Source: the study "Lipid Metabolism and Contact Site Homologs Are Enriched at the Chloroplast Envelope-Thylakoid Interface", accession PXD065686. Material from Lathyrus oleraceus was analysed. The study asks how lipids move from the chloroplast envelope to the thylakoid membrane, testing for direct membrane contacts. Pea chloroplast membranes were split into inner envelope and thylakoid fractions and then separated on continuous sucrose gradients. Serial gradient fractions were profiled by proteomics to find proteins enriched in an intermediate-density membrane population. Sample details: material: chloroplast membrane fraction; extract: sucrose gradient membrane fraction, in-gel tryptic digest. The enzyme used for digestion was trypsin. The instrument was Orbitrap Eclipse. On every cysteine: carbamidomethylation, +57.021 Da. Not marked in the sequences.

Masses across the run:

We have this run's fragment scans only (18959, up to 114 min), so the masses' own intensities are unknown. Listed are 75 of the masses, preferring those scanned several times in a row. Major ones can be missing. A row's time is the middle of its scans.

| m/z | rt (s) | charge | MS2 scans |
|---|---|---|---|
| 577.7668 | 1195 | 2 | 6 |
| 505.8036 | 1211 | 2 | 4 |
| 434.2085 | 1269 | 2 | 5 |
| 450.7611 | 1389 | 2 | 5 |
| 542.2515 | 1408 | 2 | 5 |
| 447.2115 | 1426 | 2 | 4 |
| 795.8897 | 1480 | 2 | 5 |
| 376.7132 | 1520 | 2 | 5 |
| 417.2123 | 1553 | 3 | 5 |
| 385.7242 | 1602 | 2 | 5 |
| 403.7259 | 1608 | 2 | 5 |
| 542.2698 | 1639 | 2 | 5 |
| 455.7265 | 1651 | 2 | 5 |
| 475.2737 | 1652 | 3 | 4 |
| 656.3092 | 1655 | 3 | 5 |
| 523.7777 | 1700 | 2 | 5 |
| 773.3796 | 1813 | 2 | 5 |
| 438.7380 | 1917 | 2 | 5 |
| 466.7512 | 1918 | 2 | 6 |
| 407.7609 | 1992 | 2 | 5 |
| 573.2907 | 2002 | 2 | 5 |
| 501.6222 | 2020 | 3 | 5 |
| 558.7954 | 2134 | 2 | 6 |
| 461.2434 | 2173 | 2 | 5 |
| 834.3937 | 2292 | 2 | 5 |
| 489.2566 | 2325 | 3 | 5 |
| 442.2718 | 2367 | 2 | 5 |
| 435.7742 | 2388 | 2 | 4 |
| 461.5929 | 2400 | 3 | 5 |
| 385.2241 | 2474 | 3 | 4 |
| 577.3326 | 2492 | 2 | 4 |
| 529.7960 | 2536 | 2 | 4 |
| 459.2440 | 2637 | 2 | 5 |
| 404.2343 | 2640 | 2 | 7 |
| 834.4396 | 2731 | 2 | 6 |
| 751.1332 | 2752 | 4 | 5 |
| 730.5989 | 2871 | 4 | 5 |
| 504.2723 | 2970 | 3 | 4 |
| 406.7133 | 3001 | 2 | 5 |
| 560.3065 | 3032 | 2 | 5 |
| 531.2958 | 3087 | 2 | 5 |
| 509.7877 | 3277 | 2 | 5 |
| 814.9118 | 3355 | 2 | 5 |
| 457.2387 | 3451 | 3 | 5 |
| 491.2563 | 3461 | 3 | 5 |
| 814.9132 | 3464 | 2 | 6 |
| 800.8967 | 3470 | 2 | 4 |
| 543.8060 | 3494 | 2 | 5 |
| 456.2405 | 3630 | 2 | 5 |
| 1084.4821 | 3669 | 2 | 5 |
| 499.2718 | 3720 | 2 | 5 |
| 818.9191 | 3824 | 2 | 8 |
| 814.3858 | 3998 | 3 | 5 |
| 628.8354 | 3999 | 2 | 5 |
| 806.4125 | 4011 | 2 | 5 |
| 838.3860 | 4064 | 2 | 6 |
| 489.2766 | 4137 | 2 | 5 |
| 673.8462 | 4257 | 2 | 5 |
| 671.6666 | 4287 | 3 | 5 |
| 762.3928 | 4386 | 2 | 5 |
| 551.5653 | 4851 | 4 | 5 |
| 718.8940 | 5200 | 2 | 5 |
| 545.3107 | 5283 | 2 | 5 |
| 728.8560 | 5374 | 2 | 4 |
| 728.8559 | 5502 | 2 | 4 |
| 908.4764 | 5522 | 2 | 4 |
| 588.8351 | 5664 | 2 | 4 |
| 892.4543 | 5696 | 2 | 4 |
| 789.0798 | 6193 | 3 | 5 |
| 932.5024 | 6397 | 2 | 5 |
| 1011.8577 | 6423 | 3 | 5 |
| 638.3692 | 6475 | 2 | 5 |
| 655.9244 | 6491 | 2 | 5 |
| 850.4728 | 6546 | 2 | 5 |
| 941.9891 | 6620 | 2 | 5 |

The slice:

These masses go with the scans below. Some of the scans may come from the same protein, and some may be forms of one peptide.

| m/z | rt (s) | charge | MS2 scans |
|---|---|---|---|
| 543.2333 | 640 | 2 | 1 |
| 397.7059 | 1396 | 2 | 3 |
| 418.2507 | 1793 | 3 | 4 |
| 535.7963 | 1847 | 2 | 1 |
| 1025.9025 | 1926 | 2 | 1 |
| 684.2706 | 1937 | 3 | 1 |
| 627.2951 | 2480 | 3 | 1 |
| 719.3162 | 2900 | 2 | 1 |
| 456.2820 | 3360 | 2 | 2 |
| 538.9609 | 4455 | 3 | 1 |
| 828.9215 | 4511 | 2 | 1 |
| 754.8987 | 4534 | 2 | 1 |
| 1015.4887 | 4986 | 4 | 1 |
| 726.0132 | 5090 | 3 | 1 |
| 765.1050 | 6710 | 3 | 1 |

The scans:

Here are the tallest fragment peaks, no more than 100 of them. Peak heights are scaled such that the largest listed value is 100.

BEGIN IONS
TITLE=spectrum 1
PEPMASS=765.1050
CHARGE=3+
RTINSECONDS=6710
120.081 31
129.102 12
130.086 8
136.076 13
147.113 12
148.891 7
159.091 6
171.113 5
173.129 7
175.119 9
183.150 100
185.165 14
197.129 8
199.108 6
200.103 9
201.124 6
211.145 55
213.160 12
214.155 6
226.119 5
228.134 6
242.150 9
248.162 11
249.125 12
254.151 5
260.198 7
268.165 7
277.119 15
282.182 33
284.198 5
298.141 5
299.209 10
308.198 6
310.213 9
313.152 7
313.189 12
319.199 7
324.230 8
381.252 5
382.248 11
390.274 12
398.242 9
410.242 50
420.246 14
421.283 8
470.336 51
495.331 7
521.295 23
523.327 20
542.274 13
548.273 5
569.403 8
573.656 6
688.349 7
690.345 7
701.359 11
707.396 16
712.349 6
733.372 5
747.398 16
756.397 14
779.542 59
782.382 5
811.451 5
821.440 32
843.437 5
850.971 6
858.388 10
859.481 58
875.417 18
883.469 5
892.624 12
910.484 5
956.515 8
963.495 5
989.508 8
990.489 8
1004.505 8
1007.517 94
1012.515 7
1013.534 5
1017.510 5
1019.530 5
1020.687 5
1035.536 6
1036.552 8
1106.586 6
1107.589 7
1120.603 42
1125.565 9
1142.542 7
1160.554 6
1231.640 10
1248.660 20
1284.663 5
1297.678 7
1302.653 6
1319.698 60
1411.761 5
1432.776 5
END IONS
ID: LVANPGCYPTSIQLPLVPLIK
P(correct): 99%
Assignments:
mz,ion
129.102,y1-H2O
130.086,y1-NH3
136.076,imm(Y)
147.113,y1
185.165,a2
213.160,b2
260.198,y2
284.198,b3
390.274,y7²⁺
398.242,b4
470.336,y4
569.403,y5
712.349,b7
779.542,y7
858.388,b8-NH3
875.417,b8
892.624,y8
1020.687,y9
1142.542,b11-H2O
1160.554,b11

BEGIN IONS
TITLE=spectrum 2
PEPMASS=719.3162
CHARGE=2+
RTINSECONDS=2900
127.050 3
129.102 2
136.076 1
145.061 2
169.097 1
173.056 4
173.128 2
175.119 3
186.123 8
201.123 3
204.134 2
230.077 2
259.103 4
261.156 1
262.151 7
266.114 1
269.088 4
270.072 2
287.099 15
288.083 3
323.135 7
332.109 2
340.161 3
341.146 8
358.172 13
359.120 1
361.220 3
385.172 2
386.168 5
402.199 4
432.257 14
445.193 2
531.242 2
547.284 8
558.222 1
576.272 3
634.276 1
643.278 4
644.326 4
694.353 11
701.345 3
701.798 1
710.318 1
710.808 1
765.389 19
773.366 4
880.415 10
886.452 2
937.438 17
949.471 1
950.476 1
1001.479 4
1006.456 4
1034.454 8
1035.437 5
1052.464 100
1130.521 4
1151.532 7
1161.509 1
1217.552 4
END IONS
ID: GDNVN[Deamidated]GDAFDAVSR
P(correct): 99%
Assignments:
mz,ion
145.061,a2
173.056,b2
175.119,y1
230.077,internal-DN
259.103,a3
262.151,y2
269.088,b3-H2O
270.072,b3-NH3
287.099,b3
288.083,internal-N[Deamidated]GD
358.172,a4
359.120,internal-N[Deamidated]GDA
361.220,y3
386.168,b4
432.257,y4
547.284,y5
576.272,y11²⁺
694.353,y6
710.808,parent-NH3²⁺
765.389,y7
880.415,y8
937.438,y9
1034.454,y10-H2O
1035.437,y10-NH3
1052.464,y10
1151.532,y11

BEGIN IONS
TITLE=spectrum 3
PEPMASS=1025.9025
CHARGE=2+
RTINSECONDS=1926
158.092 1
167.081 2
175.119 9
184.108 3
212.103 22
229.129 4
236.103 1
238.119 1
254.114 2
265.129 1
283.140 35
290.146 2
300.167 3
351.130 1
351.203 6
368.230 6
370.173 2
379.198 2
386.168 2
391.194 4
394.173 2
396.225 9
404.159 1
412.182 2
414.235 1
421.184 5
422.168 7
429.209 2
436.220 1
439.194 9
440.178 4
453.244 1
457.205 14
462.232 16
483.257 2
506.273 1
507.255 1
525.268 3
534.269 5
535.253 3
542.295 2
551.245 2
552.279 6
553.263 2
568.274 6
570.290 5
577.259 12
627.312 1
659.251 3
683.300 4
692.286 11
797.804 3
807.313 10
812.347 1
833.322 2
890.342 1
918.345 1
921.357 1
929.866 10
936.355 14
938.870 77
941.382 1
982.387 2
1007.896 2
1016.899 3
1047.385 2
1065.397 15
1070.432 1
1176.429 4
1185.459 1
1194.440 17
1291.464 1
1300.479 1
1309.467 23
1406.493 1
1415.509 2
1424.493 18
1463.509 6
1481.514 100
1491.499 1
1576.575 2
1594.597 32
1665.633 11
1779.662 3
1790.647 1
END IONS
ID: SSPNALGDDEEEDDDATDR
P(correct): 99%
Assignments:
mz,ion
158.092,y1-NH3
175.119,y1
184.108,internal-PN-CO
212.103,internal-PN
254.114,b3-H2O
283.140,internal-PNA
290.146,y2
370.173,internal-SPNA
386.168,b4
391.194,y3
396.225,internal-PNAL
429.209,a5
439.194,b5-H2O
440.178,b5-NH3
453.244,internal-PNALG
457.205,b5
462.232,y4
542.295,a6
552.279,b6-H2O
553.263,b6-NH3
568.274,internal-PNALGD
570.290,b6
577.259,y5
627.312,b7
692.286,y6
797.804,y14²⁺
807.313,y7
833.322,y15²⁺
890.342,y16²⁺
918.345,y8-H2O
929.866,y17-H2O²⁺
936.355,y8
938.870,y17²⁺
982.387,y18²⁺
1016.899,parent-H2O²⁺
1047.385,y9-H2O
1065.397,y9
1176.429,y10-H2O
1194.440,y10
1291.464,y11-H2O
1309.467,y11
1406.493,y12-H2O
1424.493,y12
1463.509,y13-H2O
1481.514,y13
1576.575,y14-H2O
1594.597,y14
1665.633,y15

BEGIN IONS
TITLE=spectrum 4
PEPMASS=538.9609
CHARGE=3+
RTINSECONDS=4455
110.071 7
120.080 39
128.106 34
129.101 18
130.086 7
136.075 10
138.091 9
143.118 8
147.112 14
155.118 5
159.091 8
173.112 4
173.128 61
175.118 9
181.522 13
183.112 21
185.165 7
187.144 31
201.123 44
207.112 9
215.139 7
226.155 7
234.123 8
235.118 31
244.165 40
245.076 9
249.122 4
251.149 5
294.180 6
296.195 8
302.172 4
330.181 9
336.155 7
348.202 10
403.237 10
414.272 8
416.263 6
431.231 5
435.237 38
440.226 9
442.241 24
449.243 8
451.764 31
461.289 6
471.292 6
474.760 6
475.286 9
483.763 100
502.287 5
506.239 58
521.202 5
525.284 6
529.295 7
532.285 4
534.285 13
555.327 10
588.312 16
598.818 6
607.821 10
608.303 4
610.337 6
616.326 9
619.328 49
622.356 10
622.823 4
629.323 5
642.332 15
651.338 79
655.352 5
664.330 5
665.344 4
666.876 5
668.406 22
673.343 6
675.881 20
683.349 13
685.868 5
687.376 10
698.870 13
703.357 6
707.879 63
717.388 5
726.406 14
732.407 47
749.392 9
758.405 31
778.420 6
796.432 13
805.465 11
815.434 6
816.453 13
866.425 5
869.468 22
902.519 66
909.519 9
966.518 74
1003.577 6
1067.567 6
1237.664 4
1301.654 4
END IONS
ID: VTISFTPHLIPM[Oxidation]SR
P(correct): 99%
Assignments:
mz,ion
110.071,imm(H)
120.080,imm(F)
173.128,a2
175.118,y1
183.112,b2-H2O
187.144,internal-TI-CO
201.123,b2
215.139,internal-TI
235.118,internal-PH
249.122,internal-FT
251.149,internal-HL
296.195,b3-H2O
302.172,internal-TIS
336.155,internal-SFT
348.202,internal-PHL
403.237,y7-CH4SO²⁺
435.237,y7²⁺
442.241,b8²⁺
451.764,y8-CH4SO²⁺
461.289,internal-PHLI
474.760,y8-H2O²⁺
483.763,y8²⁺
502.287,y9-CH4SO²⁺
506.239,y4
525.284,y9-H2O²⁺
534.285,y9²⁺
555.327,y5-CH4SO
598.818,y10-H2O²⁺
607.821,y10²⁺
619.328,y5
642.332,y11-H2O²⁺
651.338,y11²⁺
668.406,y6-CH4SO
675.881,y12-CH4SO²⁺
698.870,y12-H2O²⁺
707.879,y12²⁺
726.406,y13-CH4SO²⁺
732.407,y6
749.392,y13-H2O²⁺
758.405,y13²⁺
805.465,y7-CH4SO
869.468,y7
902.519,y8-CH4SO
966.518,y8
1067.567,y9
1237.664,y11-CH4SO

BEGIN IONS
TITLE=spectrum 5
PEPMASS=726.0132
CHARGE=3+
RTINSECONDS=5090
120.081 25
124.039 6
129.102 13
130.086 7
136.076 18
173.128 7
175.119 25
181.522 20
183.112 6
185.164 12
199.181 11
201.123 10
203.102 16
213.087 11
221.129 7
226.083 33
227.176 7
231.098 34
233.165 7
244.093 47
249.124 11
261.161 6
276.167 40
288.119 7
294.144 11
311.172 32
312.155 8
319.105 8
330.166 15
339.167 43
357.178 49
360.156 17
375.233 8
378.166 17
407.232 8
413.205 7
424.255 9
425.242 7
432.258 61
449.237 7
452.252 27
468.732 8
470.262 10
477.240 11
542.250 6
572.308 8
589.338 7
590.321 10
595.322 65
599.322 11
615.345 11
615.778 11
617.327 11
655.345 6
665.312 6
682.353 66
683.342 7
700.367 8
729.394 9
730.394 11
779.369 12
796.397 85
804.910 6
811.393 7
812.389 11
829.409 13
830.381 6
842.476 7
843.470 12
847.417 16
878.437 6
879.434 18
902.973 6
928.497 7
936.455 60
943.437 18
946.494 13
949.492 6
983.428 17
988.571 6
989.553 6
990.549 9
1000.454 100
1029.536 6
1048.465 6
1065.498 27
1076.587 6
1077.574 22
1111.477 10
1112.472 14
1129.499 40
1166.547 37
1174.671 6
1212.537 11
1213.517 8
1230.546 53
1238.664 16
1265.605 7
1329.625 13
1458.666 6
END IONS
ID: ENLLFTEVTEGM[Oxidation]NSYGVTR
P(correct): 99%
Assignments:
mz,ion
120.081,imm(F)
136.076,imm(Y)
173.128,internal-VT-CO
175.119,y1
183.112,internal-VT-H2O
199.181,internal-LL-CO
201.123,internal-VT
203.102,internal-TE-CO
213.087,internal-TE-H2O
221.129,internal-FT-CO
226.083,b2-H2O
227.176,internal-LL
231.098,internal-TE
233.165,internal-LF-CO
244.093,b2
249.124,internal-FT
261.161,internal-LF
276.167,y2
288.119,internal-TEG
312.155,internal-TEV-H2O
319.105,internal-GM[Oxidation]N
330.166,internal-TEV
339.167,b3-H2O
357.178,b3
360.156,internal-FTE-H2O
375.233,y3
378.166,internal-FTE
432.258,y4
452.252,b4-H2O
470.262,b4
589.338,a5
595.322,y5
599.322,b5-H2O
615.778,y11²⁺
617.327,b5
665.312,y12²⁺
682.353,y6
700.367,b6-H2O
779.369,y7-NH3
796.397,y7
829.409,b7-H2O
847.417,b7
879.434,y8-CH4SO
936.455,y9-CH4SO
943.437,y8
946.494,b8
983.428,y9-NH3
1000.454,y9
1029.536,b9-H2O
1065.498,y10-CH4SO
1111.477,y10-H2O
1112.472,y10-NH3
1129.499,y10
1166.547,y11-CH4SO
1212.537,y11-H2O
1213.517,y11-NH3
1230.546,y11
1329.625,y12
1458.666,y13

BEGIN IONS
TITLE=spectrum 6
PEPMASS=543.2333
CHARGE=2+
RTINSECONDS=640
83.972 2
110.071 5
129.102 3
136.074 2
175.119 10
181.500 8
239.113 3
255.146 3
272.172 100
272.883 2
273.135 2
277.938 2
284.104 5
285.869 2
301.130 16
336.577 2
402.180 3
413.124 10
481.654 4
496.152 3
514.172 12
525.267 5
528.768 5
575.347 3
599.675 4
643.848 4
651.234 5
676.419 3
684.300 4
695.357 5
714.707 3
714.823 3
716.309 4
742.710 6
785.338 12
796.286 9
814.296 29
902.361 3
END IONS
ID: YHTHCDPR
P(correct): 99%
Assignments:
mz,ion
110.071,imm(H)
136.074,imm(Y)
175.119,y1
239.113,internal-HT
255.146,y2-NH3
272.172,y2
273.135,a2
301.130,b2
402.180,b3
413.124,internal-HCD
514.172,internal-THCD
684.300,y5
785.338,y6
796.286,b6-H2O
814.296,b6

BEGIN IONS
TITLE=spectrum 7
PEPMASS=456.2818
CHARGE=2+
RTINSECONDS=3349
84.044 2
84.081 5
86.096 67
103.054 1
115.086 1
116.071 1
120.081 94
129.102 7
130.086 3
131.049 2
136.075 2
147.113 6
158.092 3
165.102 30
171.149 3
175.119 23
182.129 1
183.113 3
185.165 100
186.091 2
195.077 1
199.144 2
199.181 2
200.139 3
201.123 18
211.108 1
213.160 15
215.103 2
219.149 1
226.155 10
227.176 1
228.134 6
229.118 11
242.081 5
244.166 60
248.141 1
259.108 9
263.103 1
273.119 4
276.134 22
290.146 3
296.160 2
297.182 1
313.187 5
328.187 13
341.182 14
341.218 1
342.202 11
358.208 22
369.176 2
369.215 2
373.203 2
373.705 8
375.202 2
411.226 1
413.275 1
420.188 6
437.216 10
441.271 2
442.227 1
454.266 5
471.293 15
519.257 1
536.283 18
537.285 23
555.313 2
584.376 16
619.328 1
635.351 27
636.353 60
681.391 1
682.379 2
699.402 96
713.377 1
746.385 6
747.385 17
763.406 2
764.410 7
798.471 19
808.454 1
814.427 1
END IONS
ID: LVDILNPK
P(correct): 99%
Assignments:
mz,ion
84.081,imm(K-NH3)
86.096,imm(L/I)
129.102,y1-H2O
130.086,y1-NH3
147.113,y1
185.165,a2
199.181,internal-IL-CO
200.139,internal-LN-CO
201.123,internal-DI-CO
213.160,b2
215.103,internal-VD
226.155,y2-H2O
227.176,internal-IL
228.134,internal-LN
229.118,internal-DI
244.166,y2
328.187,b3
341.182,y3-NH3
341.218,internal-ILN
342.202,internal-DIL
358.208,y3
413.275,a4
441.271,b4
454.266,y4-NH3
471.293,y4
584.376,y5
681.391,y6-H2O
682.379,y6-NH3
699.402,y6
798.471,y7

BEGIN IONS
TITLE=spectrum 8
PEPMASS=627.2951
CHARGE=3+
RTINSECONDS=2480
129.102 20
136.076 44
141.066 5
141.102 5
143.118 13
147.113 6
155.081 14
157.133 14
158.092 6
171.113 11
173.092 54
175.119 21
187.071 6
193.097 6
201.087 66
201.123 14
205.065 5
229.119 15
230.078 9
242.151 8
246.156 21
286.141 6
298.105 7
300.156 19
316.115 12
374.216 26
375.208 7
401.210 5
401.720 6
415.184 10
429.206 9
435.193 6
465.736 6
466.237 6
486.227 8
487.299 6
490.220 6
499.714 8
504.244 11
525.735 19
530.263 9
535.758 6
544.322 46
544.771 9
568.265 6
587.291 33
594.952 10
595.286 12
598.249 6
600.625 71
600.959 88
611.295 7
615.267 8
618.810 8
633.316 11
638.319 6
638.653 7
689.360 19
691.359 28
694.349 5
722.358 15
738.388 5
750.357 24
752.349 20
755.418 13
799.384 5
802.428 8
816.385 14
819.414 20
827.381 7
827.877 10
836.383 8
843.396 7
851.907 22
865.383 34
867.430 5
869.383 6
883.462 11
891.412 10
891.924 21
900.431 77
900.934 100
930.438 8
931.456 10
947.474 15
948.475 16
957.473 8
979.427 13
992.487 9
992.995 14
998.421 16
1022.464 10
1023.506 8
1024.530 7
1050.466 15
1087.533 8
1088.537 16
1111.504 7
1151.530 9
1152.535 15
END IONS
ID: unknown
Seems to contain ions of: AEVEGEIGM[Oxidation]QQM[Oxidation]GLQAR, charge 3, m/z 626.96; its peaks: y1 175.119, b2 201.087, y2 246.156, b3 300.156, y3 374.216, y4 487.299, y5 544.322, y6 691.359, y7 819.414, y8 947.474, y10 1151.530

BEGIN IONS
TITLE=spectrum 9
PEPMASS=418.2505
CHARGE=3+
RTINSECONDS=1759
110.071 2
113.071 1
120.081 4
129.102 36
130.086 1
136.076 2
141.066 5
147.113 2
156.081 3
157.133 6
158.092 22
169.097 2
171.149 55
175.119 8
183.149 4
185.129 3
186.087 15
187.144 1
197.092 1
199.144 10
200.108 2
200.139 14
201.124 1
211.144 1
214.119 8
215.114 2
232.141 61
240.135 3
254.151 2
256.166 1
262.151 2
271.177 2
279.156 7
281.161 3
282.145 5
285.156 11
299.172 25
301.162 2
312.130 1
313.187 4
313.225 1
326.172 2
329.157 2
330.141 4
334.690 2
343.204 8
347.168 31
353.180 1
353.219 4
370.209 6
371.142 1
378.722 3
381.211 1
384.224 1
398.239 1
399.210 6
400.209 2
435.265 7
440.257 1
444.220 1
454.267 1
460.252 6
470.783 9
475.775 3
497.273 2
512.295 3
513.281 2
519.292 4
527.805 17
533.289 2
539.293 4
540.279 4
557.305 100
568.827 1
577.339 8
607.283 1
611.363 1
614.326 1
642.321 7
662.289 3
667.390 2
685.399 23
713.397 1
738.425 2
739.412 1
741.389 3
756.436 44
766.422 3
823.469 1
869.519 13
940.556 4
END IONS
ID: VVNALAKPIDGR
P(correct): 99%
Assignments:
mz,ion
157.133,internal-AL-CO
158.092,y1-NH3
171.149,a2
175.119,y1
183.149,internal-PI-CO
185.129,internal-AL
186.087,internal-NA
199.144,b2
200.139,internal-AK
211.144,internal-PI
214.119,internal-VN
215.114,y2-NH3
232.141,y2
256.166,internal-ALA
279.156,y5²⁺
285.156,internal-VNA
299.172,internal-NAL
313.187,b3
313.225,internal-LAK
326.172,internal-PID
329.157,y3-H2O
330.141,y3-NH3
334.690,y6-NH3²⁺
343.204,y6²⁺
347.168,y3
370.209,y7-NH3²⁺
378.722,y7²⁺
384.224,b4
398.239,internal-VNAL
435.265,y8²⁺
454.267,internal-KPID
460.252,y4
470.783,y9²⁺
519.292,y10-NH3²⁺
527.805,y10²⁺
539.293,y5-H2O
540.279,y5-NH3
557.305,y5
568.827,y11-NH3²⁺
577.339,y11²⁺
667.390,y6-H2O
685.399,y6
738.425,y7-H2O
739.412,y7-NH3
756.436,y7
869.519,y8
940.556,y9

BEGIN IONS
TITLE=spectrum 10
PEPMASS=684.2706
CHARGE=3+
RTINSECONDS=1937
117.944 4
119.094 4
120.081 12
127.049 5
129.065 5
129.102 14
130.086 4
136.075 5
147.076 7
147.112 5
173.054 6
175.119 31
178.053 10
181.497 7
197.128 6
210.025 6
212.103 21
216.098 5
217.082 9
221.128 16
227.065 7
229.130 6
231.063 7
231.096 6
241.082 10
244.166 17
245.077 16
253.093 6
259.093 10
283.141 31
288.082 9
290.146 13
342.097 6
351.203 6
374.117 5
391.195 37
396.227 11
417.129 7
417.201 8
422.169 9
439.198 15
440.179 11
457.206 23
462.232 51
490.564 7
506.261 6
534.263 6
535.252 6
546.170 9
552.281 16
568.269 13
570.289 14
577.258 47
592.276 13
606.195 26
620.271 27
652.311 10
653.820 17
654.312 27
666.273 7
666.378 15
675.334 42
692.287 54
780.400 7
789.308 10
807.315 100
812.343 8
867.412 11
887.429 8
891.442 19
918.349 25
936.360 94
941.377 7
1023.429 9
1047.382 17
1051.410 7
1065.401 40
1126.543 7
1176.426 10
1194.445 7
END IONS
Same neutral mass as scan 3, at another charge and at about the same time. Shared peaks include scan 3's y3, y4, y5, y6, y7, y8, y9 and y10.
ID: SSPNALGDDEEEDDDATDR
P(correct): 99%
Assignments:
mz,ion
147.076,a2
175.119,y1
212.103,internal-PN
217.082,internal-TD
227.065,internal-DE-H2O
231.063,internal-DD
231.096,internal-EE-CO
241.082,internal-EE-H2O
245.077,internal-DE
259.093,internal-EE
283.141,internal-PNA
288.082,internal-GDD
290.146,y2
391.195,y3
396.227,internal-PNAL
417.129,internal-GDDE
439.198,b5-H2O
440.179,b5-NH3
457.206,b5
462.232,y4
552.281,b6-H2O
570.289,b6
577.258,y5
692.287,y6
789.308,y7-H2O
807.315,y7
918.349,y8-H2O
936.360,y8
1047.382,y9-H2O
1065.401,y9
1176.426,y10-H2O
1194.445,y10

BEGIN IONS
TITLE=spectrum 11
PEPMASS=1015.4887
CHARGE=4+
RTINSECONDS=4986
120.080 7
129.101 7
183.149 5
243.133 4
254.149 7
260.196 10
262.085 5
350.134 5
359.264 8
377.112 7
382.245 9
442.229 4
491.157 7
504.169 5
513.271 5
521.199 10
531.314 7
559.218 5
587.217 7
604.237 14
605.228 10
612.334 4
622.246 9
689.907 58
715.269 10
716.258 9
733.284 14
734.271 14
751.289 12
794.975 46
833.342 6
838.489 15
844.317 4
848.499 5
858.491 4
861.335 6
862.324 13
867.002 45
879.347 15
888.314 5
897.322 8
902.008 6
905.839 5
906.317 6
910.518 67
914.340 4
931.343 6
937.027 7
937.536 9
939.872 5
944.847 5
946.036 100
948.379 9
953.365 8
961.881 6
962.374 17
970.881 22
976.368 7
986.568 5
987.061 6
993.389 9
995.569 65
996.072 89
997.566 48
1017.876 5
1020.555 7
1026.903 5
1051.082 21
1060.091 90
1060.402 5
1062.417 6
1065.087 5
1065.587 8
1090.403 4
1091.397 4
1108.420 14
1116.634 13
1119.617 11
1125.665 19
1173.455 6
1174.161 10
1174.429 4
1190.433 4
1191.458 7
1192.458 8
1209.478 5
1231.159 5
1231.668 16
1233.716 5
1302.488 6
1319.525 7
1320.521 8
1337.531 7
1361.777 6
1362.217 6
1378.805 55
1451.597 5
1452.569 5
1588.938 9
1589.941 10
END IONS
ID: FSDGNTEQNDTQNM[Oxidation]DNIEVASGSPLPGVKPQQLGDVIK
P(correct): 99%
Assignments:
mz,ion
120.080,imm(F)
129.101,y1-H2O
243.133,internal-IE
254.149,internal-PGV
260.196,y2
262.085,internal-NM[Oxidation]
350.134,b3
359.264,y3
377.112,internal-NM[Oxidation]D
382.245,internal-PGVK
491.157,internal-NM[Oxidation]DN
504.169,b5-NH3
521.199,b5
531.314,y5
604.237,b6-H2O
622.246,b6
689.907,y13²⁺
733.284,b7-H2O
751.289,b7
794.975,y15²⁺
838.489,y16²⁺
858.491,y17-NH3²⁺
861.335,b8-H2O
862.324,b8-NH3
867.002,y17²⁺
879.347,b8
902.008,y18-NH3²⁺
910.518,y18²⁺
937.027,y19-H2O²⁺
937.536,y19-H2O²⁺ iso1
946.036,y19²⁺
976.368,b9-NH3
986.568,y20-H2O²⁺
987.061,y20-NH3²⁺
993.389,b9
995.569,y20²⁺
996.072,y20²⁺ iso1
997.566,y9
1051.082,y21-H2O²⁺
1060.091,y21²⁺
1090.403,b10-H2O
1091.397,b10-NH3
1108.420,b10
1116.634,y22²⁺
1125.665,y10
1191.458,b11-H2O
1192.458,b11-H2O iso1
1231.159,y24²⁺
1319.525,b12-H2O
1320.521,b12-H2O iso1
1337.531,b12
1361.777,y13-NH3
1378.805,y13
1588.938,y15
1589.941,y15 iso1

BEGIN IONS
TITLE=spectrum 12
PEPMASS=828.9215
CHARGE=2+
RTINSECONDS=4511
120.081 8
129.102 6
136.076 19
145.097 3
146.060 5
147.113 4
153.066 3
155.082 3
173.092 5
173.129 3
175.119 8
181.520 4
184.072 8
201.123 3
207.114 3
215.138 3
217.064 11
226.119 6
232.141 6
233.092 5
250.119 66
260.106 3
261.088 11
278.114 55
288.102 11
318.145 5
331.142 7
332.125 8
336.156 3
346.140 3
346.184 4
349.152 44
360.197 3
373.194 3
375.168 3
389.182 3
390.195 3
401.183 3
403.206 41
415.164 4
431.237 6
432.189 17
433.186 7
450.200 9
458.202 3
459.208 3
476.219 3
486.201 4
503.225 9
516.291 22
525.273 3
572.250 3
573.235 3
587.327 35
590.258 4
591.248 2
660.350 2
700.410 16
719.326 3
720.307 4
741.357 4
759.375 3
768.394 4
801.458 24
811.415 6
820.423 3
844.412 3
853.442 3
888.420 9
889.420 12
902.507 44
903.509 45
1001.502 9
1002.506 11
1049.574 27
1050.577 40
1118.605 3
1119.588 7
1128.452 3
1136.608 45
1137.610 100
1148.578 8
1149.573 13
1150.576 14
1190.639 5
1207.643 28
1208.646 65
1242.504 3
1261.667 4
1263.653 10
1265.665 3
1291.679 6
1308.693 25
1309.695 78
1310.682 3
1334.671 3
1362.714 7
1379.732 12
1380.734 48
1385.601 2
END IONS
ID: NYATASFTTLAIGNGR
P(correct): 99%
Assignments:
mz,ion
120.081,imm(F)
136.076,imm(Y)
145.097,internal-AT-CO
155.082,internal-AT-H2O
173.092,internal-AT
175.119,y1
215.138,internal-TL
232.141,y2
250.119,a2
260.106,b2-H2O
261.088,b2-NH3
278.114,b2
318.145,internal-YAT-H2O
331.142,b3-H2O
332.125,b3-NH3
336.156,internal-YAT
346.184,y3
349.152,b3
403.206,y4
432.189,b4-H2O
450.200,b4
503.225,b5-H2O
516.291,y5
587.327,y6
590.258,b6-H2O
591.248,b6-NH3
700.410,y7
801.458,y8
902.507,y9
903.509,y9 iso1
1049.574,y10
1118.605,y11-H2O
1119.588,y11-NH3
1136.608,y11
1207.643,y12
1308.693,y13
1362.714,y14-NH3
1379.732,y14

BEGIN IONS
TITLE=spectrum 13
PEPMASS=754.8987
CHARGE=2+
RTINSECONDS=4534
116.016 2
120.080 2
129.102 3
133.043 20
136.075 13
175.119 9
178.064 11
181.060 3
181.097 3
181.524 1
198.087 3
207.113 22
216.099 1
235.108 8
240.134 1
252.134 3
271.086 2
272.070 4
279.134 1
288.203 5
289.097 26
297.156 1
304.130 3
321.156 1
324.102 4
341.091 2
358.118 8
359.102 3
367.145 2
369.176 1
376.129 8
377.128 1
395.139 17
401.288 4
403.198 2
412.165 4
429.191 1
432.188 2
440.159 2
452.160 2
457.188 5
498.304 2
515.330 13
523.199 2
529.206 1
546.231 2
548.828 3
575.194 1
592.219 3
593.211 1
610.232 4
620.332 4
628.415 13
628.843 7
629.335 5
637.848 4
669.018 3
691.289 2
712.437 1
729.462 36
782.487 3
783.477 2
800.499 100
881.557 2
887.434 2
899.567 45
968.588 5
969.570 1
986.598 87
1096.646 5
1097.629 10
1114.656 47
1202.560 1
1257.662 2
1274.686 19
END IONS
ID: AYCQSVATLNLLR
P(correct): 99%
Assignments:
mz,ion
133.043,imm(C(cam))
136.075,imm(Y)
175.119,y1
198.087,internal-QS-H2O
207.113,a2
216.099,internal-QS
235.108,b2
288.203,y2
289.097,internal-CQ
324.102,internal-YC
358.118,internal-CQS-H2O
367.145,a3
376.129,internal-CQS
377.128,b3-H2O
395.139,b3
401.288,y3
452.160,internal-YCQ
498.304,y4-NH3
515.330,y4
523.199,b4
548.828,y10-H2O²⁺
592.219,b5-H2O
610.232,b5
628.415,y5
628.843,y11-H2O²⁺
629.335,y11-NH3²⁺
637.848,y11²⁺
691.289,b6-H2O
712.437,y6-NH3
729.462,y6
782.487,y7-H2O
783.477,y7-NH3
800.499,y7
881.557,y8-H2O
899.567,y8
968.588,y9-H2O
969.570,y9-NH3
986.598,y9
1096.646,y10-H2O
1097.629,y10-NH3
1114.656,y10
1257.662,y11-NH3
1274.686,y11

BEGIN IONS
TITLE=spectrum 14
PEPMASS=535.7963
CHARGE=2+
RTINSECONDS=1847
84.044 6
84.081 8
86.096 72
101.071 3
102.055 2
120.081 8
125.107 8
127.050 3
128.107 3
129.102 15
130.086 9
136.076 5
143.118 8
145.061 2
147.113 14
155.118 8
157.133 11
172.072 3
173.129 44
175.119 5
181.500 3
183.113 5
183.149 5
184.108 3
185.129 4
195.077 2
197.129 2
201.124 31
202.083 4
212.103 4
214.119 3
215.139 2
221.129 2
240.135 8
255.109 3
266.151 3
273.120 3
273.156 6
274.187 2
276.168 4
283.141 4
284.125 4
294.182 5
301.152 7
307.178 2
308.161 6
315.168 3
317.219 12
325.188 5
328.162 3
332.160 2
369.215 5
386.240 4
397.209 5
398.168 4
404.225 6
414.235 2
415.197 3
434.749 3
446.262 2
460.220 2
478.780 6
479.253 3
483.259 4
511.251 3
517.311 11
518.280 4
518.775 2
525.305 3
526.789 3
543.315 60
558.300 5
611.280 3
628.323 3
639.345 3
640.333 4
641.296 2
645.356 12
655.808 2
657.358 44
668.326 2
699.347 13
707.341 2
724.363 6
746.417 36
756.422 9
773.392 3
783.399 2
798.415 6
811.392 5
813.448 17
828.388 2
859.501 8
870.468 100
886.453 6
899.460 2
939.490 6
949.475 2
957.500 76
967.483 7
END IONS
ID: LSGGVNPEGIK
P(correct): 99%
Assignments:
mz,ion
84.044,imm(E-H2O)
84.081,imm(K-NH3)
86.096,imm(L/I)
102.055,imm(E)
127.050,internal-SG-H2O
129.102,y1-H2O
130.086,y1-NH3
145.061,internal-SG
147.113,y1
173.129,a2
183.113,b2-H2O
184.108,internal-NP-CO
201.124,b2
202.083,internal-SGG
212.103,internal-NP
214.119,internal-VN
240.135,b3-H2O
284.125,internal-PEG
301.152,internal-SGGV
315.168,b4
317.219,y3
328.162,internal-GGVN
386.240,a5
397.209,internal-PEGI
398.168,internal-NPEG
414.235,b5
446.262,y4
479.253,y10²⁺
511.251,b6-NH3
525.305,y5-H2O
526.789,parent-H2O²⁺
543.315,y5
639.345,y6-H2O
640.333,y6-NH3
657.358,y6
756.422,y7
783.399,a9
811.392,b9
813.448,y8
870.468,y9
939.490,y10-H2O
957.500,y10
Apparently also in the isolation window: GNTVANGYFK, charge 2, m/z 535.77; its peaks: b2 172.072, b3 273.120, y2 294.182, y6 699.347, y7 798.415, y8 899.460

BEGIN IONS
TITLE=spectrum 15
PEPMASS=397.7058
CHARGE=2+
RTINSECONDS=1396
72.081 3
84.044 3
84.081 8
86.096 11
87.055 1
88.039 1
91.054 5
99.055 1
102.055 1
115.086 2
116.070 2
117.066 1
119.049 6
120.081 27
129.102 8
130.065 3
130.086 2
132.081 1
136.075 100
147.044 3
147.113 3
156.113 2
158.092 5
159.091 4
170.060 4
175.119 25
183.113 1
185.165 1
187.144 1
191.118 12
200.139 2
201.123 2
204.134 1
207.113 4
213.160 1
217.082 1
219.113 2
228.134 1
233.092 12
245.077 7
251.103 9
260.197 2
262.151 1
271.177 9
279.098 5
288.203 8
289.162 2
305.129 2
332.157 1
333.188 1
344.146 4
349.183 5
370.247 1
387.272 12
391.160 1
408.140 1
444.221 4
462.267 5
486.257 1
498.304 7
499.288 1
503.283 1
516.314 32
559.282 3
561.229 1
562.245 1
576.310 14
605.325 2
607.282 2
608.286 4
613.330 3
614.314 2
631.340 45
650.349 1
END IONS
ID: unidentified

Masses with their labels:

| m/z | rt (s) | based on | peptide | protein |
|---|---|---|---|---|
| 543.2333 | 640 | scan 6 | YHTHCDPR | Phospho-2-dehydro-3-deoxyheptonate aldolase (A0A9D5BRX0) |
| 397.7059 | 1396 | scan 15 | unknown | - |
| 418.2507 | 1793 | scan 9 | VVNALAKPIDGR | atpA |
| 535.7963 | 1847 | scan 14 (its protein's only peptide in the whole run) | LSGGVNPEGIK | Uncharacterized protein (A0A9D5A1L8) (rests on one peptide) |
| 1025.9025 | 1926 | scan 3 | SSPNALGDDEEEDDDATDR | Plastid division protein PDV2 (A0A9D4VVP6) |
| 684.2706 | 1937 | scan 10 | SSPNALGDDEEEDDDATDR | Plastid division protein PDV2 (A0A9D4VVP6) |
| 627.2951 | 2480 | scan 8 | unknown | - |
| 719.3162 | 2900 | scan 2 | GDNVN[Deamidated]GDAFDAVSR | Phospho-2-dehydro-3-deoxyheptonate aldolase (A0A9D5BRX0) |
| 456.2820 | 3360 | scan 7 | LVDILNPK | Phospho-2-dehydro-3-deoxyheptonate aldolase (A0A9D5BRX0) |
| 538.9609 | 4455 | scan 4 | VTISFTPHLIPM[Oxidation]SR | Probable N-acetyl-gamma-glutamyl-phosphate reductase, chloroplastic (A0A9D5A921) |
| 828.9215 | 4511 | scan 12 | NYATASFTTLAIGNGR | PsbP C-terminal domain-containing protein (A0A9D4WJD8) |
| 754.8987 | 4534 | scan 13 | AYCQSVATLNLLR | Phospho-2-dehydro-3-deoxyheptonate aldolase (A0A9D5BRX0) |
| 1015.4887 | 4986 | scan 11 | FSDGNTEQNDTQNM[Oxidation]DNIEVASGSPLPGVKPQQLGDVIK | Zinc metalloprotease egy2 (A0A9D4YCN1) |
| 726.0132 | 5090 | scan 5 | ENLLFTEVTEGM[Oxidation]NSYGVTR | Probable N-acetyl-gamma-glutamyl-phosphate reductase, chloroplastic (A0A9D5A921) |
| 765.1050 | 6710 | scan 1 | LVANPGCYPTSIQLPLVPLIK | Probable N-acetyl-gamma-glutamyl-phosphate reductase, chloroplastic (A0A9D5A921) |

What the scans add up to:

- Scans 1, 4 and 5: 3 peptides of Probable N-acetyl-gamma-glutamyl-phosphate reductase, chloroplastic (KIW84_063014, A0A9D5A921). These scans cover residues 211-231, 257-275 and 294-307 of its 413 residues.
- Scans 2, 6, 7 and 13: 4 peptides of Phospho-2-dehydro-3-deoxyheptonate aldolase (KIW84_015708, A0A9D5BRX0). These scans cover residues 180-193, 203-215, 349-356 and 466-473 of its 507 residues.